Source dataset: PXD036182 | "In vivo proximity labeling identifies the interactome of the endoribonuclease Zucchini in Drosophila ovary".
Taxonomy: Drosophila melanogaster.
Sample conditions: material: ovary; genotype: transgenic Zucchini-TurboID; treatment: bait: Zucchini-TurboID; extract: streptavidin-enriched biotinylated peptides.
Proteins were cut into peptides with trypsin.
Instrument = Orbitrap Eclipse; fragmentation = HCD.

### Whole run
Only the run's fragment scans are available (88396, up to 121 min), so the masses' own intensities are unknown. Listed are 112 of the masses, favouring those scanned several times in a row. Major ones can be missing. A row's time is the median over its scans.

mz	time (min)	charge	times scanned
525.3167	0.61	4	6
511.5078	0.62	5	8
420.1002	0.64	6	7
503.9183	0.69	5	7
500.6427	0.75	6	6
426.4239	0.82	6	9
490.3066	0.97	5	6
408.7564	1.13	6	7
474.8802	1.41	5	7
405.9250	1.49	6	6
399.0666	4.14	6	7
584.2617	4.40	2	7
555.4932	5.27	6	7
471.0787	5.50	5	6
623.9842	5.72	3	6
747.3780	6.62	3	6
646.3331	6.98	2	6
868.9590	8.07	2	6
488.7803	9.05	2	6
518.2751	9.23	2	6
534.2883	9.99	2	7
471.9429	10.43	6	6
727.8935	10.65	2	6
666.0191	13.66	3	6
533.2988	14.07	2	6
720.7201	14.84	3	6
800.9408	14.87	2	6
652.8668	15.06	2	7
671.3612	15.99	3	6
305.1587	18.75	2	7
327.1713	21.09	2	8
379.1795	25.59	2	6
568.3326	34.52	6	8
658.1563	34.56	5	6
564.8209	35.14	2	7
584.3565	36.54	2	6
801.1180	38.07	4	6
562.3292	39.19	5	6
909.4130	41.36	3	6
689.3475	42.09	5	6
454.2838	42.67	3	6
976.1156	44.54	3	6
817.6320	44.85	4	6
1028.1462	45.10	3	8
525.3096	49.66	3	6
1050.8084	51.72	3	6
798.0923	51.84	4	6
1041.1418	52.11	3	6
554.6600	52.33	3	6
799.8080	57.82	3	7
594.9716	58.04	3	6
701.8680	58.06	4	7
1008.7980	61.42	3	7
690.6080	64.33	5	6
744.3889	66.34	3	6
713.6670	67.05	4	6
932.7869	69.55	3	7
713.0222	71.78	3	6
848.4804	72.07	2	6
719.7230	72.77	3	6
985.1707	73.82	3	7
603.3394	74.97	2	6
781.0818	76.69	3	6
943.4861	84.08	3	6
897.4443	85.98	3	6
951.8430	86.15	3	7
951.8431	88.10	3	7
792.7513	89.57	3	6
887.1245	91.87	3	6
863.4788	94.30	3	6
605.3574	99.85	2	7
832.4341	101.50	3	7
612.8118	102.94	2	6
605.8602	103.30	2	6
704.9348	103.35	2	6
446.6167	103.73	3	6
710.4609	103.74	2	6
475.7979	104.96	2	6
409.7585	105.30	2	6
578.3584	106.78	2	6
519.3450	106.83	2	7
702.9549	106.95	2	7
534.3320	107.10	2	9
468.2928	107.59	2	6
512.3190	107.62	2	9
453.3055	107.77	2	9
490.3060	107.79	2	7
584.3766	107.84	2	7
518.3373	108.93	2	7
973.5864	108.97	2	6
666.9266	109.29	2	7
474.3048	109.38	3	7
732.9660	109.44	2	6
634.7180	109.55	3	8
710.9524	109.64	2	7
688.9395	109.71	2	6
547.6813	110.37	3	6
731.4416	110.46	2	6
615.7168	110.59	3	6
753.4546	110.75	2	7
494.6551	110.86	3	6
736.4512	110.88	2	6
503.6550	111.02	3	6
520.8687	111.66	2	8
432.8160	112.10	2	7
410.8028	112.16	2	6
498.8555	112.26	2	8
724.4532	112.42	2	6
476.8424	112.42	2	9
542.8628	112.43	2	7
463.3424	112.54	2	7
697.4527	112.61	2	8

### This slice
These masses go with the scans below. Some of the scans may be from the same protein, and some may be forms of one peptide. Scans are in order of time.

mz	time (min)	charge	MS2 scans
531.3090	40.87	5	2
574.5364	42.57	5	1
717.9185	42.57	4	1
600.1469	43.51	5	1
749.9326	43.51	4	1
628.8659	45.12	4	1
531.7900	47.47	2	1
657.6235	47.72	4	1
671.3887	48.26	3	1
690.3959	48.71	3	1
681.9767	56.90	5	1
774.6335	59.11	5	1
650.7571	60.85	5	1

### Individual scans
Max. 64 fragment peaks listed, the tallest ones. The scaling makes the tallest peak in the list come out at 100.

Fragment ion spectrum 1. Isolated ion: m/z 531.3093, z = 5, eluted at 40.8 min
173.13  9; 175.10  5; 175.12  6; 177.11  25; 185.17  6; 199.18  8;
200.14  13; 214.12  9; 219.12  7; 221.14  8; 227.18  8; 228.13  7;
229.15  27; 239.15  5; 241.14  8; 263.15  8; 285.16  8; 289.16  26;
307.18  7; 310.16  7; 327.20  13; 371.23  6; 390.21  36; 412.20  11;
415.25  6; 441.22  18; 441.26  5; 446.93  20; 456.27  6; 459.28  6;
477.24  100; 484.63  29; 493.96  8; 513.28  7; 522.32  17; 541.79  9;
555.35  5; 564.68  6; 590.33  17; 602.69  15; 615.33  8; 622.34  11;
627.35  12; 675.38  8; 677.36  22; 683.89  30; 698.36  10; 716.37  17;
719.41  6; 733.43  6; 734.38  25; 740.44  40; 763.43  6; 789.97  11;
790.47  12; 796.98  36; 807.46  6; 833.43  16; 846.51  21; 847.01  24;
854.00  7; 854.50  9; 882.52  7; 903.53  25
Peak identities: 175.12 y1 | 289.16 y3 | 390.21 y4 | 477.24 y5 | 590.33 y6 | 677.36 y7 | 734.38 y8 | 513.28 b5 | 882.52 b8 | 627.35 b11++ | 683.89 b12++ | 456.27 b12+++ | 740.44 b13++ | 493.96 b13+++ | 796.98 b14++ | 846.51 b15++ | 564.68 b15+++ | 903.53 b16++ | 602.69 b16+++ | 716.37 y8-H2O | 675.38 b12-NH3++ | 199.18 internal IL-CO | 200.14 internal NI-CO | 214.12 internal VN | 227.18 internal IL | 228.13 internal NI | 327.20 internal LVN | 371.23 internal EKL | 847.01 b15++ iso1
First choice: GARVEKLQKNEILLVNIGSLSTGGR, 99%
Protein: Eukaryotic translation initiation factor 2 subunit 3 (eIF2gamma, Q24208)

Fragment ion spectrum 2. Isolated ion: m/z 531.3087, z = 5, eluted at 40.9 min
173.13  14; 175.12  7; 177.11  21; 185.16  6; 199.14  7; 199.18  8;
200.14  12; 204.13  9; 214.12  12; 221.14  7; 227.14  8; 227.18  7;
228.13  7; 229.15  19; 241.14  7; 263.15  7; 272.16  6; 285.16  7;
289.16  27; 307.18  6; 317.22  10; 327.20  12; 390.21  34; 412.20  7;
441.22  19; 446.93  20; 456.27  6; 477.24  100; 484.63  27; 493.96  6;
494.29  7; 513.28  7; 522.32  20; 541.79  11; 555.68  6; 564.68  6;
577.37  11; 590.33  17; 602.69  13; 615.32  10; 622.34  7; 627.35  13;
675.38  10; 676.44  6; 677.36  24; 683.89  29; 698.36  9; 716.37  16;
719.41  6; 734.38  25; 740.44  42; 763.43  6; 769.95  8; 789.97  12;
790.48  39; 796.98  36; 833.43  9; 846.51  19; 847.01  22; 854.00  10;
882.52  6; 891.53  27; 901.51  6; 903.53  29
Same precursor as scan 1 and at about the same time. The peaks in common include scan 1's b16+++, y1, y3, y4, y5, y6, y7 and y8.
Peak identities: 175.12 y1 | 289.16 y3 | 390.21 y4 | 477.24 y5 | 590.33 y6 | 677.36 y7 | 734.38 y8 | 513.28 b5 | 882.52 b8 | 627.35 b11++ | 683.89 b12++ | 456.27 b12+++ | 740.44 b13++ | 493.96 b13+++ | 796.98 b14++ | 846.51 b15++ | 564.68 b15+++ | 903.53 b16++ | 602.69 b16+++ | 716.37 y8-H2O | 675.38 b12-NH3++ | 199.18 internal IL-CO | 200.14 internal NI-CO | 214.12 internal VN | 227.18 internal IL | 228.13 internal NI | 327.20 internal LVN | 494.29 b13+++ iso1 | 847.01 b15++ iso1
First choice: GARVEKLQKNEILLVNIGSLSTGGR, 99%
Protein: Eukaryotic translation initiation factor 2 subunit 3 (eIF2gamma, Q24208)

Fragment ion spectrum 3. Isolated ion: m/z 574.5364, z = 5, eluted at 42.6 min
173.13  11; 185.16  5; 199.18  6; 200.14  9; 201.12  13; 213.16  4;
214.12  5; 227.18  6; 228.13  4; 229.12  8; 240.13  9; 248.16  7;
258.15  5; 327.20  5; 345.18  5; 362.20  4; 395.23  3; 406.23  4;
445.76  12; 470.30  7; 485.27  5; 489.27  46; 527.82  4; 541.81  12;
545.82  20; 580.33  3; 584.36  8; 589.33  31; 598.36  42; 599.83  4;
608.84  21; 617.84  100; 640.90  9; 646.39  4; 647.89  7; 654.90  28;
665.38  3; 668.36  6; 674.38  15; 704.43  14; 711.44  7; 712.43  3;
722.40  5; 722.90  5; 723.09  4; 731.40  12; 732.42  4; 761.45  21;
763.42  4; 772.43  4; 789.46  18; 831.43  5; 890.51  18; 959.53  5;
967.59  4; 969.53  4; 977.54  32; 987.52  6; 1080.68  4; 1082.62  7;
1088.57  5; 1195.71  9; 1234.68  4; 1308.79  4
Peak identities: 248.16 y2 | 406.23 y4 | 789.46 y8 | 395.23 y8++ | 890.51 y9 | 445.76 y9++ | 977.54 y10 | 489.27 y10++ | 545.82 y11++ | 589.33 y12++ | 1234.68 y13 | 617.84 y13++ | 674.38 y14++ | 731.40 y15++ | 229.12 b2 | 470.30 b4 | 598.36 b5 | 969.53 b8 | 485.27 b8++ | 1082.62 b9 | 541.81 b9++ | 1195.71 b10 | 1308.79 b11 | 654.90 b11++ | 704.43 b12++ | 761.45 b13++ | 772.43 y8-NH3 | 959.53 y10-H2O | 580.33 y12-H2O++ | 608.84 y13-H2O++ | 665.38 y14-H2O++ | 722.40 y15-H2O++ | 722.90 y15-NH3++ | 646.39 b11-NH3++ | 201.12 a2 | 185.16 internal LV-CO | 199.18 internal IL-CO | 200.14 internal NI-CO | 213.16 internal LV | 214.12 internal VN | 227.18 internal IL | 228.13 internal NI | 240.13 internal EK-H2O | 258.15 internal EK | 327.20 internal LVN | 345.18 internal GSLS
First choice: VEKLQKNEILLVNIGSLSTGGRISATK, 99%
Protein: Eukaryotic translation initiation factor 2 subunit 3 (eIF2gamma, Q24208)

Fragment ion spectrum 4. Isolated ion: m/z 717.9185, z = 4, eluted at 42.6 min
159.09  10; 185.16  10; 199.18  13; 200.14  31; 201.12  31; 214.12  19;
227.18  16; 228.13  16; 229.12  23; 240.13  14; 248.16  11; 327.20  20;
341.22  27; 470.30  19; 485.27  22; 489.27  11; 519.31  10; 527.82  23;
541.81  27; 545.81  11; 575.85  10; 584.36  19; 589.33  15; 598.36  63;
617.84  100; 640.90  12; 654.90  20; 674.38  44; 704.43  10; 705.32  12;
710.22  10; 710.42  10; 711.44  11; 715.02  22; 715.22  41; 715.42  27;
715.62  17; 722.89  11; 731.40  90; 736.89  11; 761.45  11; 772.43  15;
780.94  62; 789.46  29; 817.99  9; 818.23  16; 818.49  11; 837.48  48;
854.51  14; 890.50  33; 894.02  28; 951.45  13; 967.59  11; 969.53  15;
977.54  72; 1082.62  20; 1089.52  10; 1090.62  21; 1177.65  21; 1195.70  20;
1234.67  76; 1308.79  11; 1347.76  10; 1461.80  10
Same neutral mass as scan 3, at another charge and at about the same time. The peaks in common include scan 3's y10, y10++, y11++, y12++, y13, y13++, y14++ and y15++.
Peak identities: 248.16 y2 | 789.46 y8 | 890.50 y9 | 977.54 y10 | 489.27 y10++ | 1090.62 y11 | 545.81 y11++ | 1177.65 y12 | 589.33 y12++ | 1234.67 y13 | 617.84 y13++ | 1347.76 y14 | 674.38 y14++ | 1461.80 y15 | 731.40 y15++ | 780.94 y16++ | 837.48 y17++ | 894.02 y18++ | 229.12 b2 | 470.30 b4 | 598.36 b5 | 969.53 b8 | 485.27 b8++ | 1082.62 b9 | 541.81 b9++ | 1195.70 b10 | 1308.79 b11 | 654.90 b11++ | 704.43 b12++ | 761.45 b13++ | 715.42 y7-NH3 | 772.43 y8-NH3 | 722.89 y15-NH3++ | 201.12 a2 | 199.18 internal IL-CO | 200.14 internal NI-CO | 214.12 internal VN | 227.18 internal IL | 228.13 internal NI | 327.20 internal LVN
First choice: VEKLQKNEILLVNIGSLSTGGRISATK, 99%
Protein: Eukaryotic translation initiation factor 2 subunit 3 (eIF2gamma, Q24208)

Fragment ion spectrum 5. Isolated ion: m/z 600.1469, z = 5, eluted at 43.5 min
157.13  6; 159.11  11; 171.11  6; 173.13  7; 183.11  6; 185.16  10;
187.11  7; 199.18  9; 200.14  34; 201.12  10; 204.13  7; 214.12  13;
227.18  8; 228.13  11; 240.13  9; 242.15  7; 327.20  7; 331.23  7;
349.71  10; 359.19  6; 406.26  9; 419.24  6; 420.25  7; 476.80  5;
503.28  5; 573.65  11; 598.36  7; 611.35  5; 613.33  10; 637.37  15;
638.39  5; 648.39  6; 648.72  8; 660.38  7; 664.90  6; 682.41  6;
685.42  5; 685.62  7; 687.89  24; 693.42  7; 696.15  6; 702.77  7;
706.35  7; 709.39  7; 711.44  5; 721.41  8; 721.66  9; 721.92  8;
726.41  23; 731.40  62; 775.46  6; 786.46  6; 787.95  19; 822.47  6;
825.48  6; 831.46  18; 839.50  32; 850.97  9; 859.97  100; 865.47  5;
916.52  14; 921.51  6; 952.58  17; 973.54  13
Peak identities: 331.23 y3 | 503.28 y5 | 637.37 y13++ | 687.89 y14++ | 731.40 y15++ | 787.95 y16++ | 831.46 y17++ | 859.97 y18++ | 573.65 y18+++ | 916.52 y19++ | 611.35 y19+++ | 973.54 y20++ | 242.15 b2 | 613.33 b5 | 726.41 b6 | 839.50 b7 | 420.25 b7++ | 952.58 b8 | 476.80 b8++ | 200.14 y2-H2O | 201.12 y2-NH3 | 850.97 y18-H2O++ | 709.39 b6-NH3 | 822.47 b7-NH3 | 171.11 internal IG | 199.18 internal IL-CO | 214.12 internal VN | 227.18 internal IL | 228.13 internal NI | 327.20 internal LVN | 359.19 internal LSTG
First choice: LQKNEILLVNIGSLSTGGRISATKGDLAK, 99%
Protein: Eukaryotic translation initiation factor 2 subunit 3 (eIF2gamma, Q24208)

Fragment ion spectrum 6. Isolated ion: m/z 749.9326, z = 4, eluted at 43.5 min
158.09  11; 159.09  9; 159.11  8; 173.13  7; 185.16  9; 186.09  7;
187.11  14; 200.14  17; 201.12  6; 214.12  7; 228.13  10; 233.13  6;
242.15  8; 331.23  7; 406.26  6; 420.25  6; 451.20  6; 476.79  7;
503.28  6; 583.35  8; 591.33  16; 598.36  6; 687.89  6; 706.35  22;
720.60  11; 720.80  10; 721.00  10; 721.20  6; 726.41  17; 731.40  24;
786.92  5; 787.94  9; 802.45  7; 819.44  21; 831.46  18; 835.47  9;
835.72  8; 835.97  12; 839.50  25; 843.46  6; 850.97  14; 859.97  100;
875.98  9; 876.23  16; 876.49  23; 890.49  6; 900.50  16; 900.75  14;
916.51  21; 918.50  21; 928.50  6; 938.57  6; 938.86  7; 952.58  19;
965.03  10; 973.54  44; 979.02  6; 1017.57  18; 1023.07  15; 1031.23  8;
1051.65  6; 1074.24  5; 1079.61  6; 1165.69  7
The same neutral mass as scan 5, at another charge and at about the same time. Recurring here: scan 5's y5, y14++, y15++, y16++, y17++, y18++, y19++ and y20++.
Peak identities: 331.23 y3 | 503.28 y5 | 890.49 y9 | 687.89 y14++ | 731.40 y15++ | 787.94 y16++ | 831.46 y17++ | 859.97 y18++ | 916.51 y19++ | 973.54 y20++ | 1023.07 y21++ | 1079.61 y22++ | 242.15 b2 | 726.41 b6 | 839.50 b7 | 420.25 b7++ | 952.58 b8 | 476.79 b8++ | 1051.65 b9 | 1165.69 b10 | 583.35 b10++ | 200.14 y2-H2O | 201.12 y2-NH3 | 850.97 y18-H2O++ | 965.03 y20-NH3++ | 214.12 internal VN | 228.13 internal NI
First choice: LQKNEILLVNIGSLSTGGRISATKGDLAK, 99%
Protein: Eukaryotic translation initiation factor 2 subunit 3 (eIF2gamma, Q24208)

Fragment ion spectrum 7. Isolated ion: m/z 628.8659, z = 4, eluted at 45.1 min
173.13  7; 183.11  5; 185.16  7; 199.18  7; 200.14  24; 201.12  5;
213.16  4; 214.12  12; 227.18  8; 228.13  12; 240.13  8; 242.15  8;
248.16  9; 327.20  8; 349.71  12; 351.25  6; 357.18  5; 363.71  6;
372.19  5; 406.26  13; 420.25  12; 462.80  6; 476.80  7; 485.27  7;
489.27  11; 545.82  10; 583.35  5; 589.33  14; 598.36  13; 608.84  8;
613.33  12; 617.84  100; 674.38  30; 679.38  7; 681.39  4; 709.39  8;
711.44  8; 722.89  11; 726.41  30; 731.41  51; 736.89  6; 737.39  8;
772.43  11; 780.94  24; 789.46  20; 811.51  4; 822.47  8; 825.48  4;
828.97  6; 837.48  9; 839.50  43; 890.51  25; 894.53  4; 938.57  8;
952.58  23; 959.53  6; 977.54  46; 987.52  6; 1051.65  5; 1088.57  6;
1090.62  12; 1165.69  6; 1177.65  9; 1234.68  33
Against scan 4, this peptide measures about 356.21 Da lighter. Recurring here: that scan's y12, y12++, y13, y13++, y14++, y15++, y16++ and y17++. Moved by the same mass, divided by the ion's charge: scan 4's b5 to 242.15 (b2 here), b8 to 613.33 (b5 here), b9 to 726.41 (b6 here), b9++ to 363.71 (b6++ here), b10 to 839.50 (b7 here).
Peak identities: 248.16 y2 | 789.46 y8 | 890.51 y9 | 977.54 y10 | 489.27 y10++ | 1090.62 y11 | 545.82 y11++ | 1177.65 y12 | 589.33 y12++ | 1234.68 y13 | 617.84 y13++ | 674.38 y14++ | 731.41 y15++ | 780.94 y16++ | 837.48 y17++ | 242.15 b2 | 613.33 b5 | 726.41 b6 | 363.71 b6++ | 839.50 b7 | 420.25 b7++ | 952.58 b8 | 476.80 b8++ | 1051.65 b9 | 1165.69 b10 | 583.35 b10++ | 772.43 y8-NH3 | 959.53 y10-H2O | 608.84 y13-H2O++ | 722.89 y15-NH3++ | 828.97 y17-NH3++ | 709.39 b6-NH3 | 822.47 b7-NH3 | 811.51 a7 | 173.13 internal SL-CO | 183.11 internal SL-H2O | 185.16 internal LV-CO | 199.18 internal IL-CO | 200.14 internal NI-CO | 201.12 internal SL | 213.16 internal LV | 214.12 internal VN | 227.18 internal IL | 228.13 internal NI | 327.20 internal LVN | 357.18 internal NEI | 372.19 internal KNE | 485.27 internal KNEI
First choice: LQKNEILLVNIGSLSTGGRISATK, 99%
Protein: Eukaryotic translation initiation factor 2 subunit 3 (eIF2gamma, Q24208)

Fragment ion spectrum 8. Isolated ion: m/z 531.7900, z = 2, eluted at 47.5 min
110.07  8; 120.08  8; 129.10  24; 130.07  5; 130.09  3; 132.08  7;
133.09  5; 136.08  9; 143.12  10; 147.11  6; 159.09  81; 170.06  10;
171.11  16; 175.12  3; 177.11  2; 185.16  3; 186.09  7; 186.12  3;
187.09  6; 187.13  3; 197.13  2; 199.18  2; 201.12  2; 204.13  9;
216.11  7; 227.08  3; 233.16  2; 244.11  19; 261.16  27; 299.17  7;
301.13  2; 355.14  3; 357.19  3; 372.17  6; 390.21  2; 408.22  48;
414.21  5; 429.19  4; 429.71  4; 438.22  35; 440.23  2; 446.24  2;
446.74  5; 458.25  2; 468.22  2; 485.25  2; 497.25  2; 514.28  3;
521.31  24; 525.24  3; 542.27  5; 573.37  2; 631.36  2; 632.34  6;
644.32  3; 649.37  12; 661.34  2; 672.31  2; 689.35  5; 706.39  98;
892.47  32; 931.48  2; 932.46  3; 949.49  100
Peak identities: 147.11 y1 | 204.13 y2 | 261.16 y3 | 408.22 y4 | 521.31 y5 | 649.37 y6 | 706.39 y7 | 892.47 y8 | 446.74 y8++ | 949.49 y9 | 171.11 b2 | 357.19 b3 | 414.21 b4 | 542.27 b5 | 129.10 y1-H2O | 130.09 y1-NH3 | 186.12 y2-H2O | 390.21 y4-H2O | 632.34 y6-NH3 | 438.22 y8-NH3++ | 932.46 y9-NH3 | 525.24 b5-NH3 | 143.12 a2 | 514.28 a5 | 186.09 internal GQ | 216.11 internal GW-CO | 244.11 internal GW | 299.17 internal GQI | 301.13 internal GWG | 372.17 internal WGQ | 429.19 internal GWGQ | 446.24 internal GQIF | 485.25 internal WGQI | 120.08 Imm-F | 159.09 Imm-W
First choice: IGWGQIFGGK, 99%
Protein: Eukaryotic translation initiation factor 2 subunit 3 (eIF2gamma, Q24208)

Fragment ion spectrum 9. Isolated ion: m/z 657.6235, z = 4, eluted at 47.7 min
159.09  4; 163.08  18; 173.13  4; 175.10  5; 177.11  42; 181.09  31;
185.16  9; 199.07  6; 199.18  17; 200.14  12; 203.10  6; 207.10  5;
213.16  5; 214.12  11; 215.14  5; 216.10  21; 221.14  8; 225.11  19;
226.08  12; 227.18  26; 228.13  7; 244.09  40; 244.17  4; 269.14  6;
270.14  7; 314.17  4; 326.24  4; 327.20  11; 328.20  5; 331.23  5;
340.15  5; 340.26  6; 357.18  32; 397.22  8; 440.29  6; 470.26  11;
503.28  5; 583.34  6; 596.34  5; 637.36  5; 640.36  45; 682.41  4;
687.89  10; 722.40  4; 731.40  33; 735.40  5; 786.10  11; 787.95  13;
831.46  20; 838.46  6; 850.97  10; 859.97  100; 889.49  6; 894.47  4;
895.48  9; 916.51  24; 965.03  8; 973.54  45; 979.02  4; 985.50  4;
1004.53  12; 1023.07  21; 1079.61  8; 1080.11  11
Against scan 5, the neutral mass is about 369.23 Da lighter. Recurring here: that scan's y13++, y14++, y15++, y16++, y17++, y18++, y19++ and y20++. Moved by the same mass: scan 5's b5 to 244.09 (b2 here), b6 to 357.18 (b3 here), b7 to 470.26 (b4 here), b8 to 583.34 (b5 here).
Peak identities: 331.23 y3 | 503.28 y5 | 637.36 y13++ | 687.89 y14++ | 731.40 y15++ | 787.95 y16++ | 831.46 y17++ | 859.97 y18++ | 916.51 y19++ | 973.54 y20++ | 1023.07 y21++ | 1079.61 y22++ | 244.09 b2 | 357.18 b3 | 470.26 b4 | 583.34 b5 | 682.41 b6 | 200.14 y2-H2O | 722.40 y15-H2O++ | 850.97 y18-H2O++ | 965.03 y20-NH3++ | 226.08 b2-H2O | 340.15 b3-NH3 | 216.10 a2 | 185.16 internal LV-CO | 199.18 internal IL-CO | 213.16 internal LV | 214.12 internal VN | 227.18 internal IL | 228.13 internal NI | 326.24 internal LLV | 327.20 internal LVN | 340.26 internal ILL | 440.29 internal LLVN | 1080.11 y22++ iso1
First choice: NEILLVNIGSLSTGGRISATKGDLAK, 99%
Protein: Eukaryotic translation initiation factor 2 subunit 3 (eIF2gamma, Q24208)

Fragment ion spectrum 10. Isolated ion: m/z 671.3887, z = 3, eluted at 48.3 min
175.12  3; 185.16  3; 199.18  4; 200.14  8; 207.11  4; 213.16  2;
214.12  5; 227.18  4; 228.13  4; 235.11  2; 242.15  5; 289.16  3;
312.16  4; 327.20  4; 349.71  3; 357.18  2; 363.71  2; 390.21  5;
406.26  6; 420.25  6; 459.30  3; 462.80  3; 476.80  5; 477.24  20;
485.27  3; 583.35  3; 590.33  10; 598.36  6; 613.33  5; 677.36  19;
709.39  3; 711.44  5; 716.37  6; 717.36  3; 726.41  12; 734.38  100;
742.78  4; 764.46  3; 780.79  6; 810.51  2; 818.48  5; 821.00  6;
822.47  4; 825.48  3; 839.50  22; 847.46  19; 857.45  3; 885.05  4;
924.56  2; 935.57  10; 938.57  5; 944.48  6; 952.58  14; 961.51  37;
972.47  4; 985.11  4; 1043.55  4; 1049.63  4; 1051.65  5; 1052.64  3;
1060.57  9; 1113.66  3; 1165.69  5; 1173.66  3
Against scan 7, the neutral mass is about 500.29 Da lighter. Shared peaks include that scan's b6++, b7, b7++, b8, b8++, b9, b10 and b10++. Moved by the same mass: that scan's y8 to 289.16 (y3 here), y9 to 390.21 (y4 here), y10 to 477.24 (y5 here), y11 to 590.33 (y6 here), y12 to 677.36 (y7 here).
Peak identities: 175.12 y1 | 289.16 y3 | 390.21 y4 | 477.24 y5 | 590.33 y6 | 677.36 y7 | 734.38 y8 | 847.46 y9 | 961.51 y10 | 1060.57 y11 | 1173.66 y12 | 242.15 b2 | 613.33 b5 | 726.41 b6 | 363.71 b6++ | 839.50 b7 | 420.25 b7++ | 952.58 b8 | 476.80 b8++ | 1051.65 b9 | 1165.69 b10 | 583.35 b10++ | 716.37 y8-H2O | 944.48 y10-NH3 | 1043.55 y11-NH3 | 709.39 b6-NH3 | 822.47 b7-NH3 | 185.16 internal LV-CO | 199.18 internal IL-CO | 200.14 internal NI-CO | 213.16 internal LV | 214.12 internal VN | 227.18 internal IL | 228.13 internal NI | 327.20 internal LVN | 357.18 internal NEI | 485.27 internal KNEI
First choice: LQKNEILLVNIGSLSTGGR, 99%
Protein: Eukaryotic translation initiation factor 2 subunit 3 (eIF2gamma, Q24208)

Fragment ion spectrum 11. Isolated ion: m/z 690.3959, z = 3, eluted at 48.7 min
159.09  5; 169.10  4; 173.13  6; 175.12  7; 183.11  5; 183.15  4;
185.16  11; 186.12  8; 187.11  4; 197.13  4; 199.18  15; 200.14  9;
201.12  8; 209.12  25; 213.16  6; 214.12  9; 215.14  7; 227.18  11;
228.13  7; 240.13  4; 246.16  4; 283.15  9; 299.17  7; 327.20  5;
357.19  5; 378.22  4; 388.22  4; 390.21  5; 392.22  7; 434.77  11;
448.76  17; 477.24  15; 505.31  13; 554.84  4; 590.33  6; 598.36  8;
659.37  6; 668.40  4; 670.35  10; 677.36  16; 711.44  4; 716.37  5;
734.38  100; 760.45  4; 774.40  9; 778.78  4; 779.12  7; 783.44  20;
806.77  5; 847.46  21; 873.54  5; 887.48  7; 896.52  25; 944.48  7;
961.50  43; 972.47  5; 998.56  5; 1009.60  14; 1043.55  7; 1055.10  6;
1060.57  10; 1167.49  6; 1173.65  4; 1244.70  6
Compared with scan 10, the neutral mass is about 57.02 Da heavier. Recurring here: scan 10's y5, y6, y7, y8, y9, y10, y11 and y12. Shifted by that mass, divided by the ion's charge: that scan's b2 to 299.17, b5 to 670.35, b6 to 783.44, b6++ to 392.22, b7 to 896.52.
Peak identities: 175.12 y1 | 390.21 y4 | 477.24 y5 | 590.33 y6 | 677.36 y7 | 734.38 y8 | 847.46 y9 | 961.50 y10 | 1060.57 y11 | 1173.65 y12 | 299.17 b2 | 670.35 b5 | 783.44 b6 | 392.22 b6++ | 896.52 b7 | 448.76 b7++ | 1009.60 b8 | 505.31 b8++ | 554.84 b9++ | 668.40 b11++ | 716.37 y8-H2O | 944.48 y10-NH3 | 1043.55 y11-NH3 | 173.13 internal SL-CO | 183.11 internal SL-H2O | 185.16 internal LV-CO | 186.12 internal VN-CO | 199.18 internal IL-CO | 200.14 internal NI-CO | 201.12 internal SL | 213.16 internal LV | 214.12 internal VN | 227.18 internal IL | 228.13 internal NI | 327.20 internal LVN
First choice: (+57.02)-LQKNEILLVNIGSLSTGGR, 55% / something unlisted, 45%
Protein: Eukaryotic translation initiation factor 2 subunit 3 (eIF2gamma, Q24208), if the peptide is right

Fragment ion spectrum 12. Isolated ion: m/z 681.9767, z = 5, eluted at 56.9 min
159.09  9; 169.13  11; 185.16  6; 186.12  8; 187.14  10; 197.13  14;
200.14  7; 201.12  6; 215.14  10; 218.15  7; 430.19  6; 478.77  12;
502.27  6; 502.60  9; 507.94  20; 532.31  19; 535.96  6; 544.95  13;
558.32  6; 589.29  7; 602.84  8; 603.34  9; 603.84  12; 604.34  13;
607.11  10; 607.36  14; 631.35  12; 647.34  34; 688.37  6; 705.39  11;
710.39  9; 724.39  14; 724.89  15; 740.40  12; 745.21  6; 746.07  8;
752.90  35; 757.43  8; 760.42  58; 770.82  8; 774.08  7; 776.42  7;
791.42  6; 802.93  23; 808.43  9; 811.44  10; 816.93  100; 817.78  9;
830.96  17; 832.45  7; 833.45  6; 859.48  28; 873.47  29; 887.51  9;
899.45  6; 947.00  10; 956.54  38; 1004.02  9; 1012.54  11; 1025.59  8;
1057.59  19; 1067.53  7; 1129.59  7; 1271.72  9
Peak identities: 218.15 y2 | 532.31 y5 | 647.34 y6 | 760.42 y7 | 956.54 y9 | 478.77 y9++ | 1057.59 y10 | 1271.72 y12 | 757.43 y15++ | 830.96 y16++ | 887.51 y17++ | 602.84 b9++ | 631.35 b10++ | 724.39 b11++ | 752.90 b12++ | 502.27 b12+++ | 816.93 b13++ | 544.95 b13+++ | 873.47 b14++ | 947.00 b15++ | 1004.02 b17++ | 746.07 b19+++ | 200.14 y2-H2O | 201.12 y2-NH3 | 169.13 internal PV-CO | 186.12 internal GK | 187.14 internal TI-CO | 197.13 internal PV | 215.14 internal TI | 430.19 internal DSQV | 159.09 Imm-W | 502.60 b12+++ iso1 | 603.34 b9++ iso1 | 603.84 b9++ iso2 | 604.34 b9++ iso3 | 724.89 b11++ iso1
First choice: RVENHWRLIGWGQIFGGKTITPVLDSQVAK, 99%
Protein: Eukaryotic translation initiation factor 2 subunit 3 (eIF2gamma, Q24208)

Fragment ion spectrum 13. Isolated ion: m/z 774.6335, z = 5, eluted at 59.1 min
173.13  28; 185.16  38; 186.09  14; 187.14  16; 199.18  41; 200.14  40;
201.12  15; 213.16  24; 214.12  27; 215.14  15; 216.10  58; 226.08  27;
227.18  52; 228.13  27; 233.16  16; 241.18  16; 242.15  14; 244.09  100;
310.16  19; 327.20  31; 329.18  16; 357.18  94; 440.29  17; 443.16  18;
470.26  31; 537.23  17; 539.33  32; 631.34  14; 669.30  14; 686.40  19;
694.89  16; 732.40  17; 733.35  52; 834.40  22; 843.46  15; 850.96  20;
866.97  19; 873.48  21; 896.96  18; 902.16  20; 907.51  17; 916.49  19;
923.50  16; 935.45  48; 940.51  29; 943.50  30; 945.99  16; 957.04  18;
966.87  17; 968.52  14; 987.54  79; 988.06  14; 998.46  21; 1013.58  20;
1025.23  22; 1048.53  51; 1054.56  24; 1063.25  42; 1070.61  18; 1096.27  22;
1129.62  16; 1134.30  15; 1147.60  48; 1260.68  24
Against scan 9, this peptide measures about 1241.67 Da heavier. The peaks in common include that scan's b2, b3 and b4.
Peak identities: 537.23 y4 | 733.35 y6 | 834.40 y7 | 935.45 y8 | 1048.53 y9 | 1147.60 y10 | 1260.68 y11 | 694.89 y12++ | 987.54 y18++ | 1025.23 y30+++ | 1063.25 y31+++ | 1096.27 y32+++ | 244.09 b2 | 357.18 b3 | 470.26 b4 | 226.08 b2-H2O | 216.10 a2 | 329.18 a3 | 173.13 internal SL-CO | 185.16 internal LV-CO | 187.14 internal LT-CO | 199.18 internal IL-CO | 200.14 internal AK | 201.12 internal SL | 213.16 internal LV | 214.12 internal VN | 215.14 internal LT | 227.18 internal IL | 228.13 internal NI | 327.20 internal LVN | 440.29 internal LLVN
First choice: NEILLVNIGSLSTGGRISATKGDLAKIVLTTPVC(+57.02)TEK, 90%
Protein: Eukaryotic translation initiation factor 2 subunit 3 (eIF2gamma, Q24208)

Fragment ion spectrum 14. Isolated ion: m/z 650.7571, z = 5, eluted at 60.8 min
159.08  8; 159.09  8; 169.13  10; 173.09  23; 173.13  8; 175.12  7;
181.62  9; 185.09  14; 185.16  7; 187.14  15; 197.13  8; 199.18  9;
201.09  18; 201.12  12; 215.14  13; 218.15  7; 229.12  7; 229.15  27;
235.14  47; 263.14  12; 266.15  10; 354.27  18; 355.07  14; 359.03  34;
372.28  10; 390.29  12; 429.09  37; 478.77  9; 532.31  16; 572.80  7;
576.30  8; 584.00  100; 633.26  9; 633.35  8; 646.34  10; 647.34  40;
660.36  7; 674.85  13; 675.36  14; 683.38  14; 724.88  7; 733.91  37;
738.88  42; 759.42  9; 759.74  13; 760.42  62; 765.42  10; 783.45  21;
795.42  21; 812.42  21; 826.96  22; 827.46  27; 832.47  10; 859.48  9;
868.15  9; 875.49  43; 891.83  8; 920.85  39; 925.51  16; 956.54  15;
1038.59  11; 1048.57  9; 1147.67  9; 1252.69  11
Against scan 12, the neutral mass is about 156.10 Da lighter. Shared peaks include scan 12's y2, y5, y6, y7, y9 and y9++. Moved by the same mass, divided by the ion's charge: scan 12's b11++ to 646.34 (b10++ here), b12++ to 674.85 (b11++ here), b13++ to 738.88 (b12++ here), b14++ to 795.42 (b13++ here).
Peak identities: 218.15 y2 | 532.31 y5 | 647.34 y6 | 760.42 y7 | 859.48 y8 | 956.54 y9 | 478.77 y9++ | 229.12 b2 | 1048.57 b8 | 646.34 b10++ | 674.85 b11++ | 738.88 b12++ | 795.42 b13++ | 765.42 b20+++ | 201.12 a2 | 159.09 Imm-W
First choice: VENHWRLIGWGQIFGGKTITPVLDSQVAK, 90%
Protein: Eukaryotic translation initiation factor 2 subunit 3 (eIF2gamma, Q24208)
Probable co-eluting peptide: AEPSVTIDVLLHVSEAAAK (3+), giving 201.09 b2 | 576.30 y6 | 675.36 y7 | 812.42 y8 | 925.51 y9 | 1038.59 y10 | 1252.69 y12

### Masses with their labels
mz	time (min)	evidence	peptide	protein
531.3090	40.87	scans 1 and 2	GARVEKLQKNEILLVNIGSLSTGGR	eIF2gamma
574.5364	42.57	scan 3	VEKLQKNEILLVNIGSLSTGGRISATK	eIF2gamma
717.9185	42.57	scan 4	VEKLQKNEILLVNIGSLSTGGRISATK	eIF2gamma
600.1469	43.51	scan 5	LQKNEILLVNIGSLSTGGRISATKGDLAK	eIF2gamma
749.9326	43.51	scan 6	LQKNEILLVNIGSLSTGGRISATKGDLAK	eIF2gamma
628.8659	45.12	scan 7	LQKNEILLVNIGSLSTGGRISATK	eIF2gamma
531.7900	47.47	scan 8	IGWGQIFGGK	eIF2gamma
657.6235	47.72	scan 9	NEILLVNIGSLSTGGRISATKGDLAK	eIF2gamma
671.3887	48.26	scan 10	LQKNEILLVNIGSLSTGGR	eIF2gamma
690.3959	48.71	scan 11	(+57.02)-LQKNEILLVNIGSLSTGGR (uncertain)	eIF2gamma, if the peptide is right
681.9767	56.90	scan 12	RVENHWRLIGWGQIFGGKTITPVLDSQVAK	eIF2gamma
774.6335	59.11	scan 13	NEILLVNIGSLSTGGRISATKGDLAKIVLTTPVC(+57.02)TEK	eIF2gamma
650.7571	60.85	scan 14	VENHWRLIGWGQIFGGKTITPVLDSQVAK	eIF2gamma

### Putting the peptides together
- Scans 1, 2, 3, 4, 5, 6, 7, 8, 9, 10, 12, 13 and 14: 10 peptides of Eukaryotic translation initiation factor 2 subunit 3 (eIF2gamma, Q24208). These scans cover residues 391-436 and 445-474 of its 475 residues. Scan 11 may belong here too.